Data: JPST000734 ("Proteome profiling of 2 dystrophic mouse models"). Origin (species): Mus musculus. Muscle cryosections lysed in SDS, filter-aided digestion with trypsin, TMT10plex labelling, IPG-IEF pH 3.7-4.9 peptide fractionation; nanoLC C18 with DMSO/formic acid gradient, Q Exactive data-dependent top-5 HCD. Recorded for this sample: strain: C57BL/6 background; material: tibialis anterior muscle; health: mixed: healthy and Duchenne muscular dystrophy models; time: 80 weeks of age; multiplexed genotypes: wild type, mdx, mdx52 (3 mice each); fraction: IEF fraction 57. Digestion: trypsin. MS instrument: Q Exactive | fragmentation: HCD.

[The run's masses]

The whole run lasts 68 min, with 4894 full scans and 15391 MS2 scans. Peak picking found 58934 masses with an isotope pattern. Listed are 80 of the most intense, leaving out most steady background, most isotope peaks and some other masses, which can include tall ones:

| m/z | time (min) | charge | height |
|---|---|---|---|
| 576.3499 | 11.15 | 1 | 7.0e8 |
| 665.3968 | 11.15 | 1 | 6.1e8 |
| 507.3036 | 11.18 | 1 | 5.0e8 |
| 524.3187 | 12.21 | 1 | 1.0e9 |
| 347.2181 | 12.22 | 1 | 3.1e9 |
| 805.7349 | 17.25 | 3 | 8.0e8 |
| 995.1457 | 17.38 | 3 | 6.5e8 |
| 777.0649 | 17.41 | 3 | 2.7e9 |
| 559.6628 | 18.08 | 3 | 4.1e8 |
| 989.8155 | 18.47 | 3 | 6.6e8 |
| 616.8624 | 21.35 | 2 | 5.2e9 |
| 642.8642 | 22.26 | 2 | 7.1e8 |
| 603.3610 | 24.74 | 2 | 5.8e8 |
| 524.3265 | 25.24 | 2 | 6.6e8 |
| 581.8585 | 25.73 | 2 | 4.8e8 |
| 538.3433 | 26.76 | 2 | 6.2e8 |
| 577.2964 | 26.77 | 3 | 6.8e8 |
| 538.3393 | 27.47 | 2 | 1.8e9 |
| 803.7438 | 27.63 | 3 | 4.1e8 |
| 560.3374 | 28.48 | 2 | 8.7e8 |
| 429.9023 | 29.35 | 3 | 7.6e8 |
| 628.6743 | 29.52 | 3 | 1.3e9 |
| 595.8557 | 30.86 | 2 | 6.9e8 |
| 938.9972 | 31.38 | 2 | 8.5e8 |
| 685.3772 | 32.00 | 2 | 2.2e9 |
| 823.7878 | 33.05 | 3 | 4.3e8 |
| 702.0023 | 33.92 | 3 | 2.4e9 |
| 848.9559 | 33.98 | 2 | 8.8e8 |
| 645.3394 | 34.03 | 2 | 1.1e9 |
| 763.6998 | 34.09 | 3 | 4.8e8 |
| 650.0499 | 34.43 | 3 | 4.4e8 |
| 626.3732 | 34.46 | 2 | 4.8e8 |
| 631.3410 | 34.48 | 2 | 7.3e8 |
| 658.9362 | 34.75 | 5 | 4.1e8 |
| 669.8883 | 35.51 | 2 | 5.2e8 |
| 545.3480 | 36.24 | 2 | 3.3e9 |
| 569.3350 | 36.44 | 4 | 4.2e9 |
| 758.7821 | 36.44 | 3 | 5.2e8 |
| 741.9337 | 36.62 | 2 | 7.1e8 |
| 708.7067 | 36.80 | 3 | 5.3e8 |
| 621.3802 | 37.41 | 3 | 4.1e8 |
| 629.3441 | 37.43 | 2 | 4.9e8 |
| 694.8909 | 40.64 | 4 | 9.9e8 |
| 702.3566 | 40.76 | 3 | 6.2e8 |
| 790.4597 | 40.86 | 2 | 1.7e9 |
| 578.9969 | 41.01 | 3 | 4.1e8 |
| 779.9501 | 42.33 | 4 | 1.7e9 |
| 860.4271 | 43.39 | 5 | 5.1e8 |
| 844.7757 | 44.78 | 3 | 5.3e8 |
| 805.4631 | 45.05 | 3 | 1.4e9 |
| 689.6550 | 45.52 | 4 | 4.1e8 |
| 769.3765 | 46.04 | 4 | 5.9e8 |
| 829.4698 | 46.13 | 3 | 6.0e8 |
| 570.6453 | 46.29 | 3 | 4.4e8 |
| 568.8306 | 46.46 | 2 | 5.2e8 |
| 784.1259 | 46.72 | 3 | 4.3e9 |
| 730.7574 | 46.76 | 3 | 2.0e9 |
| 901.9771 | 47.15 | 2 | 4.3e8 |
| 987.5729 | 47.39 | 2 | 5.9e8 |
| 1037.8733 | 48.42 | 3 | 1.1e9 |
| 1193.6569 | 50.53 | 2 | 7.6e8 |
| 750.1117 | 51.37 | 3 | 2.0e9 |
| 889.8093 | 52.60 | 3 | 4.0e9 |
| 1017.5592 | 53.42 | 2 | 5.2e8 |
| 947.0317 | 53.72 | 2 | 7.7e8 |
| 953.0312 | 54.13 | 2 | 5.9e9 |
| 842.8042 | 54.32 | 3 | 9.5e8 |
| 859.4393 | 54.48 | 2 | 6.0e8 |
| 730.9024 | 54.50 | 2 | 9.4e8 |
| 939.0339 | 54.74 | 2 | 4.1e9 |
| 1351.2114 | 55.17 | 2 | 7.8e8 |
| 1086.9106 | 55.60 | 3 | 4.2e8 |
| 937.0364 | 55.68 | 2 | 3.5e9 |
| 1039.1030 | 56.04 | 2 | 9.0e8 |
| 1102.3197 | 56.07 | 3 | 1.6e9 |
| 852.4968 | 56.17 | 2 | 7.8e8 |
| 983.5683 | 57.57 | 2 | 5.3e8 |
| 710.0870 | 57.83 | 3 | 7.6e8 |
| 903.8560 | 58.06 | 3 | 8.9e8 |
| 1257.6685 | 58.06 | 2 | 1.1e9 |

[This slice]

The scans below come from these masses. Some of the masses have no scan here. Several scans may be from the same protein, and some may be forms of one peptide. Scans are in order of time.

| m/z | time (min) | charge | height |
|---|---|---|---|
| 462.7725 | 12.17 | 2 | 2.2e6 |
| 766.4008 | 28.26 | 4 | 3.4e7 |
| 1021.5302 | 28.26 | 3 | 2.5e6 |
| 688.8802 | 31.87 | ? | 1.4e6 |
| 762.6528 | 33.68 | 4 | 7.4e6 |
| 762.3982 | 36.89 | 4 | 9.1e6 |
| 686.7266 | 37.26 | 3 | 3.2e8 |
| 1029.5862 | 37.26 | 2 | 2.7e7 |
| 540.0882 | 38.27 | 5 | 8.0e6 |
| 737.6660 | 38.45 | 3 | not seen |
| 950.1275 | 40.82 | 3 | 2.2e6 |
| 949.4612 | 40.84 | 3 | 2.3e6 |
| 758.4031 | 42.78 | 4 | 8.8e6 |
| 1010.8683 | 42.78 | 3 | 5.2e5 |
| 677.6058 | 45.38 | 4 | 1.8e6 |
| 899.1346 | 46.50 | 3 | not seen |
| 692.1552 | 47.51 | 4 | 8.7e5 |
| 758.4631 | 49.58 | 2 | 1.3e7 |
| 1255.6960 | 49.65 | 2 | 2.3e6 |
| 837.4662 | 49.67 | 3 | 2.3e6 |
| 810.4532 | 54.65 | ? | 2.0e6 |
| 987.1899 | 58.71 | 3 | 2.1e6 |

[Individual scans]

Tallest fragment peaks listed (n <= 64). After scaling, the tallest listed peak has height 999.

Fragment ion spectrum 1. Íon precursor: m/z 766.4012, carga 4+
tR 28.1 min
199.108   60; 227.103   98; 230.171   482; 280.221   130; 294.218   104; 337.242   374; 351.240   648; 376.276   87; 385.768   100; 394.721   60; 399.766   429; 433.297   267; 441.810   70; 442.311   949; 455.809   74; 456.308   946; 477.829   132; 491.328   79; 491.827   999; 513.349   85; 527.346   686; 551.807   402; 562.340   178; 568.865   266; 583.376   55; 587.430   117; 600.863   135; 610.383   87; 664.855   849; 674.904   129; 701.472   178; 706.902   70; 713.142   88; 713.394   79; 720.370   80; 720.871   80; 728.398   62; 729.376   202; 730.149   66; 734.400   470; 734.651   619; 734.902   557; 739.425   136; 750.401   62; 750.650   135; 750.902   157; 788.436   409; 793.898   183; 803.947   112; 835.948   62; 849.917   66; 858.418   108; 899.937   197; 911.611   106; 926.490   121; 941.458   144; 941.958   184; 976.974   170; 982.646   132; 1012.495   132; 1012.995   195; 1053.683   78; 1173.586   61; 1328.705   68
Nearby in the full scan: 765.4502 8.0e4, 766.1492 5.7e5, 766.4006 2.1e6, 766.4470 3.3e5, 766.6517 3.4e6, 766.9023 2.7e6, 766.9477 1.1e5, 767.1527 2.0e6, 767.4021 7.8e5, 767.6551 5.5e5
Peptide call: [TMT6plex]-K[TMT6plex]NPLAAM[Oxidation]M[Oxidation]EEEPESARPEEGK[TMT6plex] (prob. 99%)
Protein: SH3 and cysteine-rich domain-containing protein 3 (Stac3, Q8BZ71)
Ion assignments:
  199.11 int EP-28
  227.10 int EP
  230.17 tag ion
  294.22 b(1)(2+)
  351.24 b(2)(2+)
  376.28 y(1)
  394.72 y(5)(2+)
  399.77 b(3)(2+)
  433.30 y(2)
  456.31 b(4)(2+)
  491.83 b(5)(2+)
  527.35 b(6)(2+)
  551.81 y(8)(2+)
  562.34 y(3)
  587.43 b(1)
  600.86 b(7)(2+)
  664.86 y(10)(2+)
  701.47 b(2)
  720.37 y(11)-18(2+)
  720.87 y(11)-18(2+) iso1
  729.38 y(11)(2+)
  750.40 p-64(4+)
  750.65 p-64(4+) iso1
  750.90 p-64(4+) iso2
  788.44 y(5)
  793.90 y(12)(2+)
  858.42 y(13)(2+)
  911.61 b(4)
  982.65 b(5)
  1053.68 b(6)
  1328.71 y(10)

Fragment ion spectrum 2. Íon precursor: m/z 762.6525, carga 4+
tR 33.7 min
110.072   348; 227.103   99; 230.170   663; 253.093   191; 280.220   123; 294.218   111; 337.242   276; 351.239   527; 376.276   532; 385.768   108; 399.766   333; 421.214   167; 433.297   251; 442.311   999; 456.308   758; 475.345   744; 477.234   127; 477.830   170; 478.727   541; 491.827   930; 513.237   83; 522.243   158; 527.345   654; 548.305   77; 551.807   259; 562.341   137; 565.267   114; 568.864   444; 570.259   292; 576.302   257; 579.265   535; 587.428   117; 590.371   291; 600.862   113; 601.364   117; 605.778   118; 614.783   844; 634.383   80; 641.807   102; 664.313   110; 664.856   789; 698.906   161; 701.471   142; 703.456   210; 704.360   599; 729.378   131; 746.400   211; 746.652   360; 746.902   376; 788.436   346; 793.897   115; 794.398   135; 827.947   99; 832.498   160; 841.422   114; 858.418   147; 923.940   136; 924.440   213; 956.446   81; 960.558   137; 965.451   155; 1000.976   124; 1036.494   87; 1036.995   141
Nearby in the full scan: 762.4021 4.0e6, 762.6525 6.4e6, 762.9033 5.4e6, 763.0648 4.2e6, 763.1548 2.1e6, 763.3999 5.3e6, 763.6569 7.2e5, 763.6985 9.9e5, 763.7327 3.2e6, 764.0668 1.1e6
Peptide call: [TMT6plex]-K[TMT6plex]NPLAAM[Oxidation]MEEEPESARPEEGK[TMT6plex] isolated at M+1 (prob. 95%)
Protein: SH3 and cysteine-rich domain-containing protein 3 (Stac3, Q8BZ71)
Ion assignments:
  230.17 tag ion
  294.22 b(1)(2+)
  351.24 b(2)(2+)
  376.28 y(1)
  399.77 b(3)(2+)
  433.30 y(2)
  456.31 b(4)(2+)
  491.83 b(5)(2+)
  527.35 b(6)(2+)
  551.81 y(8)(2+)
  562.34 y(3)
  587.43 b(1)
  600.86 b(7)(2+)
  601.36 b(7)(2+) iso1
  664.86 y(10)(2+)
  701.47 b(2)
  729.38 y(11)(2+)
  746.40 p-64(4+)
  746.65 p-64(4+) iso1
  746.90 p-64(4+) iso2
  788.44 y(5)
  793.90 y(12)(2+)
  794.40 y(12)(2+) iso1
  858.42 y(13)(2+)
  923.94 y(14)(2+)
  924.44 y(14)(2+) iso1

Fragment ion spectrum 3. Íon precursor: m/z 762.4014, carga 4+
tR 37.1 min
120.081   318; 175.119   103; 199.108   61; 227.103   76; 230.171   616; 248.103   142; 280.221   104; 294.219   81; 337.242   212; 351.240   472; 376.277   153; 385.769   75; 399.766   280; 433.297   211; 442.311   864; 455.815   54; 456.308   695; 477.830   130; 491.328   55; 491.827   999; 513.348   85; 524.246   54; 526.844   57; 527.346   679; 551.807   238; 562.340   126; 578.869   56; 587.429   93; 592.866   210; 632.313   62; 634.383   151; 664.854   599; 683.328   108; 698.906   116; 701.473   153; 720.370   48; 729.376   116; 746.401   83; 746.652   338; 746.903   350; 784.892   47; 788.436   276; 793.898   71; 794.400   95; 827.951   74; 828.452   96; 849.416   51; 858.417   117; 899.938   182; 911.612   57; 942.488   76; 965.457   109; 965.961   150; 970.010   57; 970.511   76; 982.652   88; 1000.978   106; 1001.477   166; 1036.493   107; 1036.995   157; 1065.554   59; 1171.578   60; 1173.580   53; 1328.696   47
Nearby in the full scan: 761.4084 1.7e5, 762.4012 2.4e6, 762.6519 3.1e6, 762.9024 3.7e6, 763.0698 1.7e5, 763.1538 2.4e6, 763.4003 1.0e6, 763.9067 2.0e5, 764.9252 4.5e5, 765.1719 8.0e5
Against scan 1, this peptide measures about 16.00 Da lighter. The peaks in common include scan 1's y(3), y(5), y(8)(2+), y(10), y(10)(2+), y(11)(2+), y(12)(2+) and y(13)(2+). Shifted by that mass, divided by the ion's charge: that scan's b(7)(2+) to 592.87.
Peptide call: [TMT6plex]-K[TMT6plex]NPLAAMM[Oxidation]EEEPESARPEEGK[TMT6plex] (prob. 95%)
Protein: SH3 and cysteine-rich domain-containing protein 3 (Stac3, Q8BZ71)
Ion assignments:
  199.11 int EP-28
  227.10 int EP
  230.17 tag ion
  294.22 b(1)(2+)
  351.24 b(2)(2+)
  376.28 y(1)
  399.77 b(3)(2+)
  433.30 y(2)
  456.31 b(4)(2+)
  491.83 b(5)(2+)
  527.35 b(6)(2+)
  551.81 y(8)(2+)
  562.34 y(3)
  587.43 b(1)
  592.87 b(7)(2+)
  664.85 y(10)(2+)
  701.47 b(2)
  720.37 y(11)-18(2+)
  729.38 y(11)(2+)
  746.40 p-64(4+)
  784.89 y(12)-18(2+)
  788.44 y(5)
  793.90 y(12)(2+)
  794.40 y(12)(2+) iso1
  849.42 y(13)-18(2+)
  858.42 y(13)(2+)
  911.61 b(4)
  982.65 b(5)
  1328.70 y(10)

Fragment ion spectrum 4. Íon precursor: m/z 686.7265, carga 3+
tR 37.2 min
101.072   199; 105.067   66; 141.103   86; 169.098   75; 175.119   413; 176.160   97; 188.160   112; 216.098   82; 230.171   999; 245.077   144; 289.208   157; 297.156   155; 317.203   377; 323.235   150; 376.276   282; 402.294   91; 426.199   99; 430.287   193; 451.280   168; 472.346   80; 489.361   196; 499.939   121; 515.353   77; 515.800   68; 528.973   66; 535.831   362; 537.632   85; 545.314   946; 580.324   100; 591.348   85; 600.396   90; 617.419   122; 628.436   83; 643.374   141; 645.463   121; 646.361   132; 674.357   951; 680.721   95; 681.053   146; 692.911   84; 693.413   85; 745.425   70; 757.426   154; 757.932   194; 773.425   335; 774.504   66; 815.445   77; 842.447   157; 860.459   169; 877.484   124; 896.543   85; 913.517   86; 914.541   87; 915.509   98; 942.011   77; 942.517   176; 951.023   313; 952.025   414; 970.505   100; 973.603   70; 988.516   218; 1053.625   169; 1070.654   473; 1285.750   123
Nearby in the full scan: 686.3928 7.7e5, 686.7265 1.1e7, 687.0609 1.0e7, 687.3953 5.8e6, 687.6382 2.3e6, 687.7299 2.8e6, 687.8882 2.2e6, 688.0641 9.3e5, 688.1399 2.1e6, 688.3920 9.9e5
Peptide call: [TMT6plex]-SLDEVSQPAQELK[TMT6plex]R (prob. 99%)
Protein: Collagen alpha-3(VI) chain (Col6a3, E9PWQ3)
Ion assignments:
  101.07 imm(Q)
  141.10 int PA-28
  169.10 int PA
  175.12 y(1)
  216.10 int SQ
  230.17 tag ion
  245.08 int DE
  289.21 a(1)
  297.16 int QPA
  317.20 b(1)
  323.24 y(3)(2+)
  402.29 a(2)
  426.20 int PAQE
  430.29 b(2)
  515.35 y(2)-17
  535.83 y(7)(2+)
  545.31 b(3)
  591.35 y(8)-17(2+)
  600.40 int ELK[TMT6plex]
  628.44 y(3)-17
  643.37 y(9)(2+)
  645.46 y(3)
  646.36 a(4)
  674.36 b(4)
  680.72 p-18(3+)
  681.05 p-17(3+)
  692.91 y(10)(2+)
  693.41 y(10)(2+) iso1
  745.43 a(5)
  757.43 y(11)(2+)
  757.93 y(11)(2+) iso1
  773.43 b(5)
  774.50 y(4)
  842.45 b(6)-18
  860.46 b(6)
  896.54 int PAQELK[TMT6plex]
  970.51 b(7)-18
  973.60 y(6)
  988.52 b(7)
  1053.63 y(7)-17
  1070.65 y(7)
  1285.75 y(9)

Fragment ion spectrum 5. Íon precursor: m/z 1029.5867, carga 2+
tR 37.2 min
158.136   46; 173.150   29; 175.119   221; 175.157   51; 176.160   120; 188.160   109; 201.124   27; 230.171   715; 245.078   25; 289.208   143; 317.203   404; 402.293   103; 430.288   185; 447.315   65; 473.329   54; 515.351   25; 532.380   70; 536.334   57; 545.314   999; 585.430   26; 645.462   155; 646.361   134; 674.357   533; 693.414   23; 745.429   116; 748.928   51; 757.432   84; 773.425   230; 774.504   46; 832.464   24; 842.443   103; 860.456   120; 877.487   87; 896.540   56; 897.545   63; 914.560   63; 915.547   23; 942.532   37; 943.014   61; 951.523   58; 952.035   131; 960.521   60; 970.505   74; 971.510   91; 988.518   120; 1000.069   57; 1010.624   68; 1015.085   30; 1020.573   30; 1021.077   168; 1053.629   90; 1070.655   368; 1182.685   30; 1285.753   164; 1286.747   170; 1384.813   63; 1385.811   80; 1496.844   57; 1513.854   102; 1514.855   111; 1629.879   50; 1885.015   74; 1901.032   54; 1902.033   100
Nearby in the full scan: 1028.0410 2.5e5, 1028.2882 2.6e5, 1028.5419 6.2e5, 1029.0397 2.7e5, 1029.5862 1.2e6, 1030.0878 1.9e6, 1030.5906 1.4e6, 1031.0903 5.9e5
Same neutral mass as scan 4, in a different charge state and at about the same time. Shared peaks include scan 4's b(6), b(7), y(1), y(3), y(4), y(7), y(9) and y(11)(2+).
Peptide call: [TMT6plex]-SLDEVSQPAQELK[TMT6plex]R (prob. 99%)
Protein: Collagen alpha-3(VI) chain (Col6a3, E9PWQ3)
Ion assignments:
  175.12 y(1)
  230.17 tag ion
  245.08 int DE
  289.21 a(1)
  317.20 b(1)
  402.29 a(2)
  430.29 b(2)
  515.35 y(2)-17
  532.38 y(2)
  545.31 b(3)
  645.46 y(3)
  646.36 a(4)
  674.36 b(4)
  745.43 a(5)
  757.43 y(11)(2+)
  773.43 b(5)
  774.50 y(4)
  832.46 a(6)
  842.44 b(6)-18
  860.46 b(6)
  896.54 int PAQELK[TMT6plex]
  897.55 int PAQELK[TMT6plex] iso1
  942.53 b(13)(2+)
  960.52 a(7)
  970.51 b(7)-18
  988.52 b(7)
  1020.57 p-18(2+)
  1021.08 p-17(2+)
  1053.63 y(7)-17
  1070.66 y(7)
  1285.75 y(9)
  1286.75 y(9) iso1
  1384.81 y(10)
  1385.81 y(10) iso1
  1513.85 y(11)
  1514.86 y(11) iso1

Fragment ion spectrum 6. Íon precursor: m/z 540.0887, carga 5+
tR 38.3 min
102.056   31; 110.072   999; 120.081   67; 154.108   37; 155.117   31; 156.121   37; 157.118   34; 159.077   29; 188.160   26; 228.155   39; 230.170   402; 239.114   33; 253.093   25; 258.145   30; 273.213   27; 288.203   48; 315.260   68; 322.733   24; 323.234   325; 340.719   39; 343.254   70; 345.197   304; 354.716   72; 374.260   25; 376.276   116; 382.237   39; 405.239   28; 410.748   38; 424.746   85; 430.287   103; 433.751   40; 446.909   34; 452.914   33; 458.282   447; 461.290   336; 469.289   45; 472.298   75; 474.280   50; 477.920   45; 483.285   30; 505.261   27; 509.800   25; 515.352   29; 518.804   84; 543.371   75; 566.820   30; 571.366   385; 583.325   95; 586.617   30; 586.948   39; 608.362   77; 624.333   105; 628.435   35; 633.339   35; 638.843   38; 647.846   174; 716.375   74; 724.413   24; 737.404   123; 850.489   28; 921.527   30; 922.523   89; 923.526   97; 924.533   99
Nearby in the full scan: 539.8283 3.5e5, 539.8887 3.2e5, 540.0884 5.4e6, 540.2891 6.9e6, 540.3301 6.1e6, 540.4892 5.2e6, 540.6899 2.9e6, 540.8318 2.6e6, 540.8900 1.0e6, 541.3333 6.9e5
Peptide call: [TMT6plex]-DLIHTGVANDHEEDFELRK[TMT6plex] (prob. 99%)
Protein: Transportin-3 (Tnpo3, Q6P2B1)
Ion assignments:
  102.06 imm(E)
  110.07 imm(H)
  120.08 imm(F)
  159.08 int TG
  230.17 tag ion
  239.11 int HT
  253.09 int DH
  258.15 int TGV
  323.23 y(3)(2+)
  345.20 b(1)
  354.72 b(4)(2+)
  376.28 y(1)
  405.24 b(5)(2+)
  424.75 b(6)-18(2+)
  430.29 a(2)
  433.75 b(6)(2+)
  458.28 b(2)
  461.29 y(5)(2+)
  474.28 b(7)-18(2+)
  477.92 y(9)(3+)
  483.29 b(7)(2+)
  509.80 b(8)-18(2+)
  515.35 y(2)-17
  518.80 b(8)(2+)
  543.37 a(3)
  566.82 b(9)-18(2+)
  571.37 b(3)
  583.33 y(7)(2+)
  624.33 b(10)-18(2+)
  628.44 y(3)-17
  633.34 b(10)(2+)
  638.84 y(8)-18(2+)
  647.85 y(8)(2+)
  716.38 y(9)(2+)

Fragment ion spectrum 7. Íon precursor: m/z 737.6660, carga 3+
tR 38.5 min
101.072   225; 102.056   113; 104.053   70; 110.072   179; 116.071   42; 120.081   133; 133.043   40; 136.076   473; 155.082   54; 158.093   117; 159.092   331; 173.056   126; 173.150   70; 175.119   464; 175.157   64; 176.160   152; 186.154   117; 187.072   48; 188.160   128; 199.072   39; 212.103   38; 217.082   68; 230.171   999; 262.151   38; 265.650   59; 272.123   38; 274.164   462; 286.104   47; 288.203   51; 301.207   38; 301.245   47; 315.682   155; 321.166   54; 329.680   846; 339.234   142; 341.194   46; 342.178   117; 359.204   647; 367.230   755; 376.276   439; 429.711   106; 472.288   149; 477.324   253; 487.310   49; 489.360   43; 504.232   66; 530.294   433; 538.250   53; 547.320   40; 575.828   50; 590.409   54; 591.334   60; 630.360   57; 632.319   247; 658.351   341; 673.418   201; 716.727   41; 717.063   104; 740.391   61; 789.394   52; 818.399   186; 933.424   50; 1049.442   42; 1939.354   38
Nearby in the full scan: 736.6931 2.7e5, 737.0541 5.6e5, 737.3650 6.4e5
Peptide call: [TMT6plex]-HYQMSSEADDWC[Carbamidomethyl]IPSR (prob. 99%)
Protein: [Pyruvate dehydrogenase (acetyl-transferring)] kinase isozyme 4, mitochondrial (Pdk4, O70571)
Ion assignments:
  101.07 imm(Q)
  102.06 imm(E)
  104.05 imm(M)
  110.07 imm(H)
  133.04 imm(C(cam))
  136.08 imm(Y)
  158.09 y(1)-17
  159.09 imm(W)
  175.12 y(1)
  187.07 int AD
  199.07 int SE-18
  217.08 int SE
  230.17 tag ion
  262.15 y(2)
  265.65 b(2)(2+)
  321.17 b(3)-17(2+)
  329.68 b(3)(2+)
  339.23 a(1)
  341.19 y(3)-18
  342.18 y(3)-17
  359.20 y(3)
  367.23 b(1)
  429.71 b(5)-18(2+)
  472.29 y(4)
  530.29 b(2)
  630.36 a(3)
  632.32 y(5)
  658.35 b(3)
  789.39 b(4)
  818.40 y(6)
  933.42 y(7)

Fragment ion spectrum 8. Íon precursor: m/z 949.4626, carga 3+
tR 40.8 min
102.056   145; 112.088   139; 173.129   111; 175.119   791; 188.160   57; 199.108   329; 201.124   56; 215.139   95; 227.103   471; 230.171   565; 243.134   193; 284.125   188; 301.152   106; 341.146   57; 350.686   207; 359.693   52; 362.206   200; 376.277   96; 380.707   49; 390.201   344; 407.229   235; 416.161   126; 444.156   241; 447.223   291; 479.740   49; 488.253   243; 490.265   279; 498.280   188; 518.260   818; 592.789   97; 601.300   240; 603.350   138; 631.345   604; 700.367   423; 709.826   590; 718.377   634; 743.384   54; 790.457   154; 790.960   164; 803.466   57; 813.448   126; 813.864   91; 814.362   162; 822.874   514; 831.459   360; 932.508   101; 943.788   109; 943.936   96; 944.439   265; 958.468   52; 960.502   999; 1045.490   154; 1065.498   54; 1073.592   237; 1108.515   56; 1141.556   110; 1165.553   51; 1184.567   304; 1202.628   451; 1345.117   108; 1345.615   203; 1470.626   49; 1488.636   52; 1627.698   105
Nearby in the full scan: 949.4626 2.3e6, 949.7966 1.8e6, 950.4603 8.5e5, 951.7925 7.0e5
Peptide call: [TMT6plex]-C[Carbamidomethyl]GALSLELEPEGC[Carbamidomethyl]PENTGTSPSRR (prob. 99%)
Protein: Heat shock 70 kDa protein 12B (Hspa12b, Q9CZJ2)
Ion assignments:
  102.06 imm(E)
  112.09 imm(R-17)
  173.13 int LS-28
  175.12 y(1)
  199.11 int EP-28
  201.12 int LS
  215.14 int LE-28
  227.10 int EP
  230.17 tag ion
  243.13 int LE
  284.13 int PEG
  341.15 int PEN
  362.21 a(1)
  380.71 y(7)(2+)
  390.20 b(1)
  444.16 int PEGC[Carbamidomethyl]
  447.22 b(2)
  479.74 y(9)-17(2+)
  488.25 y(9)(2+)
  490.27 a(3)
  498.28 y(4)-17
  518.26 b(3)
  592.79 y(11)-17(2+)
  601.30 y(11)(2+)
  603.35 a(4)
  631.35 b(4)
  700.37 b(5)-18
  709.83 y(13)(2+)
  718.38 b(5)
  743.38 y(7)-17
  803.47 a(6)
  813.45 b(6)-18
  813.86 y(15)-18(2+)
  814.36 y(15)-17(2+)
  822.87 y(15)(2+)
  831.46 b(6)
  932.51 a(7)
  943.79 p-17(3+)
  943.94 y(17)(2+)
  958.47 y(9)-17
  960.50 b(7)
  1073.59 b(8)
  1108.52 y(20)(2+)
  1184.57 y(11)-17
  1202.63 b(9)

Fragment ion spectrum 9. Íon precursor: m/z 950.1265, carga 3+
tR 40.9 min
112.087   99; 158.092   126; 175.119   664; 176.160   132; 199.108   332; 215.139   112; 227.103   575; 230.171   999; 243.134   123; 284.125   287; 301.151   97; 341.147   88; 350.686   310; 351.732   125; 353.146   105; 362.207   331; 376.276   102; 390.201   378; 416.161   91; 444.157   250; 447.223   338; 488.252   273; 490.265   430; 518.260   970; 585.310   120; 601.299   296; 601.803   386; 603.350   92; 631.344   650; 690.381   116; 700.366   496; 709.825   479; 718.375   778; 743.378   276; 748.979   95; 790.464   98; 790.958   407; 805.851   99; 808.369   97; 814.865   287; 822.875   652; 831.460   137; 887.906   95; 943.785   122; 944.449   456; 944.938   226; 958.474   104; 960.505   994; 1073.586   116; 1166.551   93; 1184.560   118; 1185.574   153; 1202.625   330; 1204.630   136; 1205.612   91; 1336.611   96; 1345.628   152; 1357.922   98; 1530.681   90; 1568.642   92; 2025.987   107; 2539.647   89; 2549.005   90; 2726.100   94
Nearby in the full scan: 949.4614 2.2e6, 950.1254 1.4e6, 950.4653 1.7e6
Peptide call: [TMT6plex]-C[Carbamidomethyl]GALSLELEPEGC[Carbamidomethyl]PENTGTSPSRR isolated at M+2 (prob. 99%)
Protein: Heat shock 70 kDa protein 12B (Hspa12b, Q9CZJ2)
Ion assignments:
  112.09 imm(R-17)
  158.09 y(1)-17
  175.12 y(1)
  199.11 int EP-28
  215.14 int LE-28
  227.10 int EP
  230.17 tag ion
  243.13 int LE
  284.13 int PEG
  341.15 int PEN
  362.21 a(1)
  390.20 b(1)
  444.16 int PEGC[Carbamidomethyl]
  447.22 b(2)
  488.25 y(9)(2+)
  490.27 a(3)
  518.26 b(3)
  585.31 y(5)-17
  601.30 y(11)(2+)
  601.80 y(11)(2+) iso1
  603.35 a(4)
  631.34 b(4)
  690.38 a(5)
  700.37 b(5)-18
  709.83 y(13)(2+)
  718.38 b(5)
  743.38 y(7)-17
  822.88 y(15)(2+)
  831.46 b(6)
  943.79 p-17(3+)
  958.47 y(9)-17
  960.51 b(7)
  1073.59 b(8)
  1184.56 y(11)-17
  1185.57 y(11)-17 iso1
  1202.63 b(9)

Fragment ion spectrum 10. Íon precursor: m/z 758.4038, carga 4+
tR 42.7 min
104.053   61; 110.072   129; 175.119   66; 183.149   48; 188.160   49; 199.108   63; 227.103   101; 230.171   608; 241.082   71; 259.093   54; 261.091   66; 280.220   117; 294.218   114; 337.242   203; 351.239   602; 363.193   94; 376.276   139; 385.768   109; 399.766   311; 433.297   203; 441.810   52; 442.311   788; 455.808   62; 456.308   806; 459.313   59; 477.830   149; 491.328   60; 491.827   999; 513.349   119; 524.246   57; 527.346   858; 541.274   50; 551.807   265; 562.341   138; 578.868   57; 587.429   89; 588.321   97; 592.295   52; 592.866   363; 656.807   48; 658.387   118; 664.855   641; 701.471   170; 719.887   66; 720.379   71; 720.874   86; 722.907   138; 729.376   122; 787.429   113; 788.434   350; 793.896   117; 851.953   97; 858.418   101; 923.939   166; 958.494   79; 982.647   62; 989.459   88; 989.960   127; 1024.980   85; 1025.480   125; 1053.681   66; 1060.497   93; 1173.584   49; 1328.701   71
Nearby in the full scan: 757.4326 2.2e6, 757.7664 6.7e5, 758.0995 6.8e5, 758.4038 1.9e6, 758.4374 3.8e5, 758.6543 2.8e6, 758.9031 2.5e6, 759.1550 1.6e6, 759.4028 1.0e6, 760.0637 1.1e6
Against scan 3, this peptide measures about 15.99 Da lighter. Recurring here: scan 3's y(3), y(5), y(8)(2+), y(10), y(10)(2+), y(11)(2+), y(12)(2+) and y(13)(2+).
Peptide call: [TMT6plex]-K[TMT6plex]NPLAAMMEEEPESARPEEGK[TMT6plex] (prob. 99%)
Protein: SH3 and cysteine-rich domain-containing protein 3 (Stac3, Q8BZ71)
Ion assignments:
  104.05 imm(M)
  199.11 int EP-28
  227.10 int EP
  230.17 tag ion
  241.08 int EE-18
  259.09 int EE
  261.09 int ME
  294.22 b(1)(2+)
  351.24 b(2)(2+)
  376.28 y(1)
  399.77 b(3)(2+)
  433.30 y(2)
  456.31 b(4)(2+)
  491.83 b(5)(2+)
  527.35 b(6)(2+)
  541.27 int PESAR
  551.81 y(8)(2+)
  562.34 y(3)
  587.43 b(1)
  592.87 b(7)(2+)
  658.39 b(8)(2+)
  664.86 y(10)(2+)
  701.47 b(2)
  722.91 b(9)(2+)
  729.38 y(11)(2+)
  787.43 b(10)(2+)
  788.43 y(5)
  793.90 y(12)(2+)
  851.95 b(11)(2+)
  858.42 y(13)(2+)
  923.94 y(14)(2+)
  982.65 b(5)
  989.46 y(15)(2+)
  989.96 y(15)(2+) iso1
  1024.98 y(16)(2+)
  1025.48 y(16)(2+) iso1
  1053.68 b(6)
  1060.50 y(17)(2+)
  1328.70 y(10)

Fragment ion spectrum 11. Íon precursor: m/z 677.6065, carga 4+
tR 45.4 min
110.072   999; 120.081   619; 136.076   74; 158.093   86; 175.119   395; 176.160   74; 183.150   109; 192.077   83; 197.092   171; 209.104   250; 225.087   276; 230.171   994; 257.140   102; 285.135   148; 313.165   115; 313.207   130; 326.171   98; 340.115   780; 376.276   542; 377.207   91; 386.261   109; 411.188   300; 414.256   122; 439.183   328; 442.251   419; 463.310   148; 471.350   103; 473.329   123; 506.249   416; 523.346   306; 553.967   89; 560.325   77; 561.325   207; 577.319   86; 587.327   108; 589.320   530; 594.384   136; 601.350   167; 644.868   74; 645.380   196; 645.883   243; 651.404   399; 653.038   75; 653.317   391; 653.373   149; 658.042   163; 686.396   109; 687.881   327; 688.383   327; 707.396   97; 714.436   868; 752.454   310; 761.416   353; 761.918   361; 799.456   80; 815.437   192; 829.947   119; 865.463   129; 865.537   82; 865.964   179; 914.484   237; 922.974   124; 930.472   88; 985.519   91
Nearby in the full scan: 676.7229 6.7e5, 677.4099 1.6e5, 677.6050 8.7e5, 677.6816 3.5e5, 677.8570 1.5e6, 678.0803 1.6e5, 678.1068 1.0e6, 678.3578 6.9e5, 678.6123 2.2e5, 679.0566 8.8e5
Peptide call: [TMT6plex]-M[Oxidation]EFPLN[Deamidated]AHFSK[TMT6plex]DEVQNAVR (prob. 85%); alternatively [TMT6plex]-M[Oxidation]EFPLNAHFSK[TMT6plex]DEVQNAVR isolated at M+1 (prob. 5%)
Protein: Collagen alpha-3(VI) chain (Col6a3, E9PWQ3)
Ion assignments, taking the likeliest candidate:
  110.07 imm(H)
  120.08 imm(F)
  158.09 y(1)-17
  175.12 y(1)
  230.17 tag ion
  326.17 int PLN[Deamidated]
  377.21 b(1)
  442.25 b(2)-64
  506.25 b(2)
  560.33 int SK[TMT6plex]D
  587.33 y(5)
  589.32 b(3)-64
  653.32 b(3)
  686.40 y(6)
  687.88 y(10)(2+)
  688.38 y(10)(2+) iso1
  707.40 int FSK[TMT6plex]D
  761.42 y(11)(2+)
  761.92 y(11)(2+) iso1
  799.46 b(5)-64
  815.44 y(7)
  829.95 y(12)(2+)
  865.46 y(13)(2+)
  865.96 y(13)(2+) iso1
  914.48 b(6)-64
  922.97 y(14)(2+)
  930.47 y(8)
  985.52 b(7)-64

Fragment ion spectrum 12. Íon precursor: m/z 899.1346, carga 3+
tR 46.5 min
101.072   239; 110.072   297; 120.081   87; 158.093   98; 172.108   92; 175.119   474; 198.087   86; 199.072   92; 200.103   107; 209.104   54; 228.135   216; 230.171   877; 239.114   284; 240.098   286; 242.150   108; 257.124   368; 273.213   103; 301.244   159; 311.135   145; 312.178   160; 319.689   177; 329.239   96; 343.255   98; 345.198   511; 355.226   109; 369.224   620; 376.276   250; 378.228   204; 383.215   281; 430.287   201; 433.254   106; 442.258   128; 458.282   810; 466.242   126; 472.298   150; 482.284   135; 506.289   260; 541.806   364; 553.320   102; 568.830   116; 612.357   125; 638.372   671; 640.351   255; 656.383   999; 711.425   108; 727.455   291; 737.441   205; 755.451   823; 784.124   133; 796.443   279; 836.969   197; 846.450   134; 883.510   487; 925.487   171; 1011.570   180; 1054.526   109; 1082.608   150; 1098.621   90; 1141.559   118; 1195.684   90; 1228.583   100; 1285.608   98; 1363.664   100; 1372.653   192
Peptide call: [TMT6plex]-DLPTVQQALQSGSSEEGVSAVAHR (prob. 99%)
Protein: V-type proton ATPase subunit a (Tcirg1, Q91W06)
Ion assignments:
  101.07 imm(Q)
  110.07 imm(H)
  158.09 y(1)-17
  172.11 int QA-28
  175.12 y(1)
  200.10 int QA
  209.10 int AH
  228.14 int VQ
  230.17 tag ion
  242.15 int LQ
  257.12 int QQ
  312.18 y(2)
  345.20 b(1)
  383.22 y(3)
  430.29 a(2)
  458.28 b(2)
  482.28 y(4)
  553.32 y(5)
  638.37 b(4)-18
  640.35 y(6)
  656.38 b(4)
  727.46 a(5)
  737.44 b(5)-18
  755.45 b(5)
  796.44 y(8)
  883.51 b(6)
  925.49 y(9)
  1011.57 b(7)
  1054.53 y(10)
  1082.61 b(8)
  1141.56 y(11)
  1195.68 b(9)
  1228.58 y(12)
  1285.61 y(13)
  1372.65 y(14)

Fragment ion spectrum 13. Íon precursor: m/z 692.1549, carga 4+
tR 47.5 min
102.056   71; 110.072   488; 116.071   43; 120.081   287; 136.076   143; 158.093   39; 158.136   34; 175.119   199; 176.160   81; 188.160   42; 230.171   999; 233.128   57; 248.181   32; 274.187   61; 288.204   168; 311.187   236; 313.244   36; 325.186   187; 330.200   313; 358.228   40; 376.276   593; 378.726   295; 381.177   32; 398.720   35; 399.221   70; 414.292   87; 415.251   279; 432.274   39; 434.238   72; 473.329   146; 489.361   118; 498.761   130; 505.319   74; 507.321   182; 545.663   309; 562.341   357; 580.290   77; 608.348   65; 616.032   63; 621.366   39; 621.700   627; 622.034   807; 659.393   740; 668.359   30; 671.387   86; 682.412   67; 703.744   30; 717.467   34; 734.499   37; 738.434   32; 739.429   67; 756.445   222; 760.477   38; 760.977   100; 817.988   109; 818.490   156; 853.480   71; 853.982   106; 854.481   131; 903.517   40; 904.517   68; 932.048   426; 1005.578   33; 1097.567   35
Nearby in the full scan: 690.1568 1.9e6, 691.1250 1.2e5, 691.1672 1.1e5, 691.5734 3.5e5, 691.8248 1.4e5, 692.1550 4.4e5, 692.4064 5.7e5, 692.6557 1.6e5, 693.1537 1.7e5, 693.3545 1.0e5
Peptide call: [TMT6plex]-FK[TMT6plex]ALEK[TMT6plex]DDLDFPPGEK[TMT6plex] (prob. 99%)
Protein: SH3 and cysteine-rich domain-containing protein 3 (Stac3, Q8BZ71)
Ion assignments:
  102.06 imm(E)
  120.08 imm(F)
  230.17 tag ion
  330.20 y(4)(2+)
  376.28 y(1)
  378.73 y(5)(2+)
  381.18 int PPGE
  505.32 y(2)
  507.32 b(7)(3+)
  545.66 b(8)(3+)
  562.34 y(3)
  621.70 b(10)(3+)
  622.03 b(10)(3+) iso1
  659.39 y(4)
  717.47 b(2)-17
  734.50 b(2)
  738.43 y(5)-18
  756.45 y(5)
  760.48 b(7)(2+)
  817.99 b(8)(2+)
  818.49 b(8)(2+) iso1
  903.52 y(6)
  932.05 b(10)(2+)
  1005.58 b(11)(2+)

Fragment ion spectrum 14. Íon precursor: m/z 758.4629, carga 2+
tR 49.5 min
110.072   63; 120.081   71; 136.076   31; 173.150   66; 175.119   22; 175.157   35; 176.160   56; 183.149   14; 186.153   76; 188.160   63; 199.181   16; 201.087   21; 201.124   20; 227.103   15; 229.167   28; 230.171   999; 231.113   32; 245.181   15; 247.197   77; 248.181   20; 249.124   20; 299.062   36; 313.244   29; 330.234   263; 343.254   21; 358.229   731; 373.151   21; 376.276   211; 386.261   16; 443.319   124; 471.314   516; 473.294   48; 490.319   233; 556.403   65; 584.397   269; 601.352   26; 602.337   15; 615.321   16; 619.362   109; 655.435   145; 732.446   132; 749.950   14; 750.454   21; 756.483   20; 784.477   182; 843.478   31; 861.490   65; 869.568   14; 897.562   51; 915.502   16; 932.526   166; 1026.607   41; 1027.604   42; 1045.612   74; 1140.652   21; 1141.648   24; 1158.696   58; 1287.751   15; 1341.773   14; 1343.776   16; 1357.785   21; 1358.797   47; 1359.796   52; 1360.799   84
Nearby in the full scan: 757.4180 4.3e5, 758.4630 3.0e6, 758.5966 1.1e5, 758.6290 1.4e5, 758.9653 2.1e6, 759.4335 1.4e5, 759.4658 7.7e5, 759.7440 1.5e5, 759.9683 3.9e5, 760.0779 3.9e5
Peptide call: [TMT6plex]-QLIAELENK[TMT6plex] (prob. 99%)
Protein: Dystrobrevin alpha (Dtna, Q9D2N4) (or a close relative)
Ion assignments:
  201.09 int AE
  230.17 tag ion
  330.23 a(1)
  358.23 b(1)
  376.28 y(1)
  443.32 a(2)
  471.31 b(2)
  473.29 y(2)-17
  490.32 y(2)
  556.40 a(3)
  584.40 b(3)
  601.35 y(3)-18
  602.34 y(3)-17
  619.36 y(3)
  655.44 b(4)
  732.45 y(4)
  749.95 p-17(2+)
  750.45 p-17(2+) iso1
  756.48 a(5)
  784.48 b(5)
  843.48 y(5)-18
  861.49 y(5)
  869.57 a(6)
  897.56 b(6)
  915.50 y(6)-17
  932.53 y(6)
  1026.61 b(7)
  1027.60 y(7)-18
  1045.61 y(7)
  1140.65 b(8)
  1141.65 b(8) iso1
  1158.70 y(8)

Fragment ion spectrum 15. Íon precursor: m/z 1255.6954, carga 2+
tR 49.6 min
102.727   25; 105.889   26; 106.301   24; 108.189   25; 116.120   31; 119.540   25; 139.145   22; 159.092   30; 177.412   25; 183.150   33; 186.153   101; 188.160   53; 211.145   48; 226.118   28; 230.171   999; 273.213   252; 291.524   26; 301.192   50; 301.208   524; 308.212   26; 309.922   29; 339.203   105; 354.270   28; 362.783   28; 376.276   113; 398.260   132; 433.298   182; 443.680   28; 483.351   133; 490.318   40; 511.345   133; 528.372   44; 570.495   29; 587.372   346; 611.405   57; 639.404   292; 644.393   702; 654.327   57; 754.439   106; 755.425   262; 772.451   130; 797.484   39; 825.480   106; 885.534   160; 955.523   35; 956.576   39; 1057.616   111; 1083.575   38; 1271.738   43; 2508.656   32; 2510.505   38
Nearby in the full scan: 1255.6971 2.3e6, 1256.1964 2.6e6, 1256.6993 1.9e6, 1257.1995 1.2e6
Peptide call: [TMT6plex]-APIQWEERN[Deamidated]VTAIQGPGGK[TMT6plex] (prob. 85%)
Protein: Isocitrate dehydrogenase [NAD] subunit alpha, mitochondrial (Idh3a, Q9D6R2)
Ion assignments:
  159.09 imm(W)
  183.15 int PI-28
  211.15 int PI
  230.17 tag ion
  273.21 a(1)
  301.21 b(1)
  339.20 int PIQ
  376.28 y(1)
  398.26 b(2)
  433.30 y(2)
  483.35 a(3)
  490.32 y(3)
  511.35 b(3)
  587.37 y(4)
  611.41 a(4)
  639.40 b(4)
  644.39 y(5)
  654.33 int PIQWE
  755.43 y(6)-17
  772.45 y(6)
  797.48 a(5)
  825.48 b(5)
  885.53 y(7)
  956.58 y(8)
  1057.62 y(9)
  1083.58 b(7)

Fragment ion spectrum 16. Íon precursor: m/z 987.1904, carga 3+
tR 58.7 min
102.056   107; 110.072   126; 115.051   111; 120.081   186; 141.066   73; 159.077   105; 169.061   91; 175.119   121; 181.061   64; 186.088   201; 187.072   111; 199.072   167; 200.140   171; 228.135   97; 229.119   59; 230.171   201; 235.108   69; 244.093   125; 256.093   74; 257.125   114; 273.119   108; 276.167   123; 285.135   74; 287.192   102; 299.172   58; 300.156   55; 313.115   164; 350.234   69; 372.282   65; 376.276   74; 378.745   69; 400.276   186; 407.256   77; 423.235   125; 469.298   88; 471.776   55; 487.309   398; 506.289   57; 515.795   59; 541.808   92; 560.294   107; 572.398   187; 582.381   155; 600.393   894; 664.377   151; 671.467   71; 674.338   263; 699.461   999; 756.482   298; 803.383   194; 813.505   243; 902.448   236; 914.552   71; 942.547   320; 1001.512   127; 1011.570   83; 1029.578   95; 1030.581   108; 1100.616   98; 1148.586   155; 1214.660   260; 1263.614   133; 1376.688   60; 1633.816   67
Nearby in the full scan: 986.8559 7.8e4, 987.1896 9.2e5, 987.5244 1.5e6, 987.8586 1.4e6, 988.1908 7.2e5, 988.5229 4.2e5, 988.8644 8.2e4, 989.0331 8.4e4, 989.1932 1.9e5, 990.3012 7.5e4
Peptide call: [TMT6plex]-GLSLVGGESANIGQALDFVVENHFTR (prob. 99%)
Protein: Collagen alpha-3(VI) chain (Col6a3, E9PWQ3)
Ion assignments:
  102.06 imm(E)
  110.07 imm(H)
  115.05 int GG
  120.08 imm(F)
  141.07 int SA-18
  159.08 int SA
  169.06 int GE-18
  175.12 y(1)
  186.09 int AN
  187.07 int GE
  200.14 int NI-28
  228.14 int NI
  229.12 int LD
  230.17 tag ion
  244.09 int EN
  257.13 int GQA
  273.12 int SAN
  276.17 y(2)
  285.14 int HF
  287.19 b(1)
  299.17 int ANI
  300.16 int ALD
  372.28 a(2)
  400.28 b(2)
  423.24 y(3)
  469.30 b(3)-18
  487.31 b(3)
  560.29 y(4)
  572.40 a(4)
  582.38 b(4)-18
  600.39 b(4)
  671.47 a(5)
  674.34 y(5)
  699.46 b(5)
  756.48 b(6)
  803.38 y(6)
  813.51 b(7)
  902.45 y(7)
  914.55 a(8)
  942.55 b(8)
  1001.51 y(8)
  1011.57 b(9)-18
  1029.58 b(9)
  1030.58 b(9) iso1
  1100.62 b(10)
  1148.59 y(9)
  1214.66 b(11)
  1263.61 y(10)
  1376.69 y(11)

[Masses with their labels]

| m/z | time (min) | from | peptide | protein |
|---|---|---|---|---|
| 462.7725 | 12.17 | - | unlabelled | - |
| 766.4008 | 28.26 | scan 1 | [TMT6plex]-K[TMT6plex]NPLAAM[Oxidation]M[Oxidation]EEEPESARPEEGK[TMT6plex] | Stac3 |
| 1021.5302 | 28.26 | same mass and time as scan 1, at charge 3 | [TMT6plex]-K[TMT6plex]NPLAAM[Oxidation]M[Oxidation]EEEPESARPEEGK[TMT6plex] | Stac3 |
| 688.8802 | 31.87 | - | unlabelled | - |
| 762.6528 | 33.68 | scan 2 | [TMT6plex]-K[TMT6plex]NPLAAM[Oxidation]MEEEPESARPEEGK[TMT6plex] isolated at M+1 | Stac3 |
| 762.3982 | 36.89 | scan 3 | [TMT6plex]-K[TMT6plex]NPLAAMM[Oxidation]EEEPESARPEEGK[TMT6plex] | Stac3 |
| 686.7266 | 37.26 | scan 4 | [TMT6plex]-SLDEVSQPAQELK[TMT6plex]R | Col6a3 |
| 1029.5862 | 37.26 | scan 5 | [TMT6plex]-SLDEVSQPAQELK[TMT6plex]R | Col6a3 |
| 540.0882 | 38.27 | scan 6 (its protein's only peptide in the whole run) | [TMT6plex]-DLIHTGVANDHEEDFELRK[TMT6plex] | Tnpo3 (rests on one peptide) |
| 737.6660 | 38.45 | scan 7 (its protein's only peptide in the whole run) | [TMT6plex]-HYQMSSEADDWC[Carbamidomethyl]IPSR | Pdk4 (rests on one peptide) |
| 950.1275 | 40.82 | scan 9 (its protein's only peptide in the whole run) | [TMT6plex]-C[Carbamidomethyl]GALSLELEPEGC[Carbamidomethyl]PENTGTSPSRR isolated at M+2 | Hspa12b (rests on one peptide) |
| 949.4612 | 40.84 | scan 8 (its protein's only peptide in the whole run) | [TMT6plex]-C[Carbamidomethyl]GALSLELEPEGC[Carbamidomethyl]PENTGTSPSRR | Hspa12b (rests on one peptide) |
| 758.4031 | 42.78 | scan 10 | [TMT6plex]-K[TMT6plex]NPLAAMMEEEPESARPEEGK[TMT6plex] | Stac3 |
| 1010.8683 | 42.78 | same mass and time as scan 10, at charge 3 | [TMT6plex]-K[TMT6plex]NPLAAMMEEEPESARPEEGK[TMT6plex] | Stac3 |
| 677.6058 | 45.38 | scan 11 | [TMT6plex]-M[Oxidation]EFPLN[Deamidated]AHFSK[TMT6plex]DEVQNAVR | Col6a3 |
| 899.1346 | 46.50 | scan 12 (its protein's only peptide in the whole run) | [TMT6plex]-DLPTVQQALQSGSSEEGVSAVAHR | Tcirg1 (rests on one peptide) |
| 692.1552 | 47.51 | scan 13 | [TMT6plex]-FK[TMT6plex]ALEK[TMT6plex]DDLDFPPGEK[TMT6plex] | Stac3 |
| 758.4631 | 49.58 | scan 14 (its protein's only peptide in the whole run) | [TMT6plex]-QLIAELENK[TMT6plex] | Dtna (or a close relative) (rests on one peptide) |
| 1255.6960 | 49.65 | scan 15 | [TMT6plex]-APIQWEERN[Deamidated]VTAIQGPGGK[TMT6plex] | Idh3a |
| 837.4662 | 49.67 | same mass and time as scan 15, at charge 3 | [TMT6plex]-APIQWEERN[Deamidated]VTAIQGPGGK[TMT6plex] | Idh3a |
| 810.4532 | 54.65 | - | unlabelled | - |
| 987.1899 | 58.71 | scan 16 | [TMT6plex]-GLSLVGGESANIGQALDFVVENHFTR | Col6a3 |

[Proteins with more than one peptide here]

- Scans 1, 2, 3, 10 and 13: 2 peptides of SH3 and cysteine-rich domain-containing protein 3 (Stac3, Q8BZ71). These scans cover residues 195-215 and 254-269 of its 360 residues.
- Scans 4, 5, 11 and 16: 3 peptides of Collagen alpha-3(VI) chain (Col6a3, E9PWQ3). These scans cover residues 310-335, 560-573 and 1279-1297 of its 3284 residues.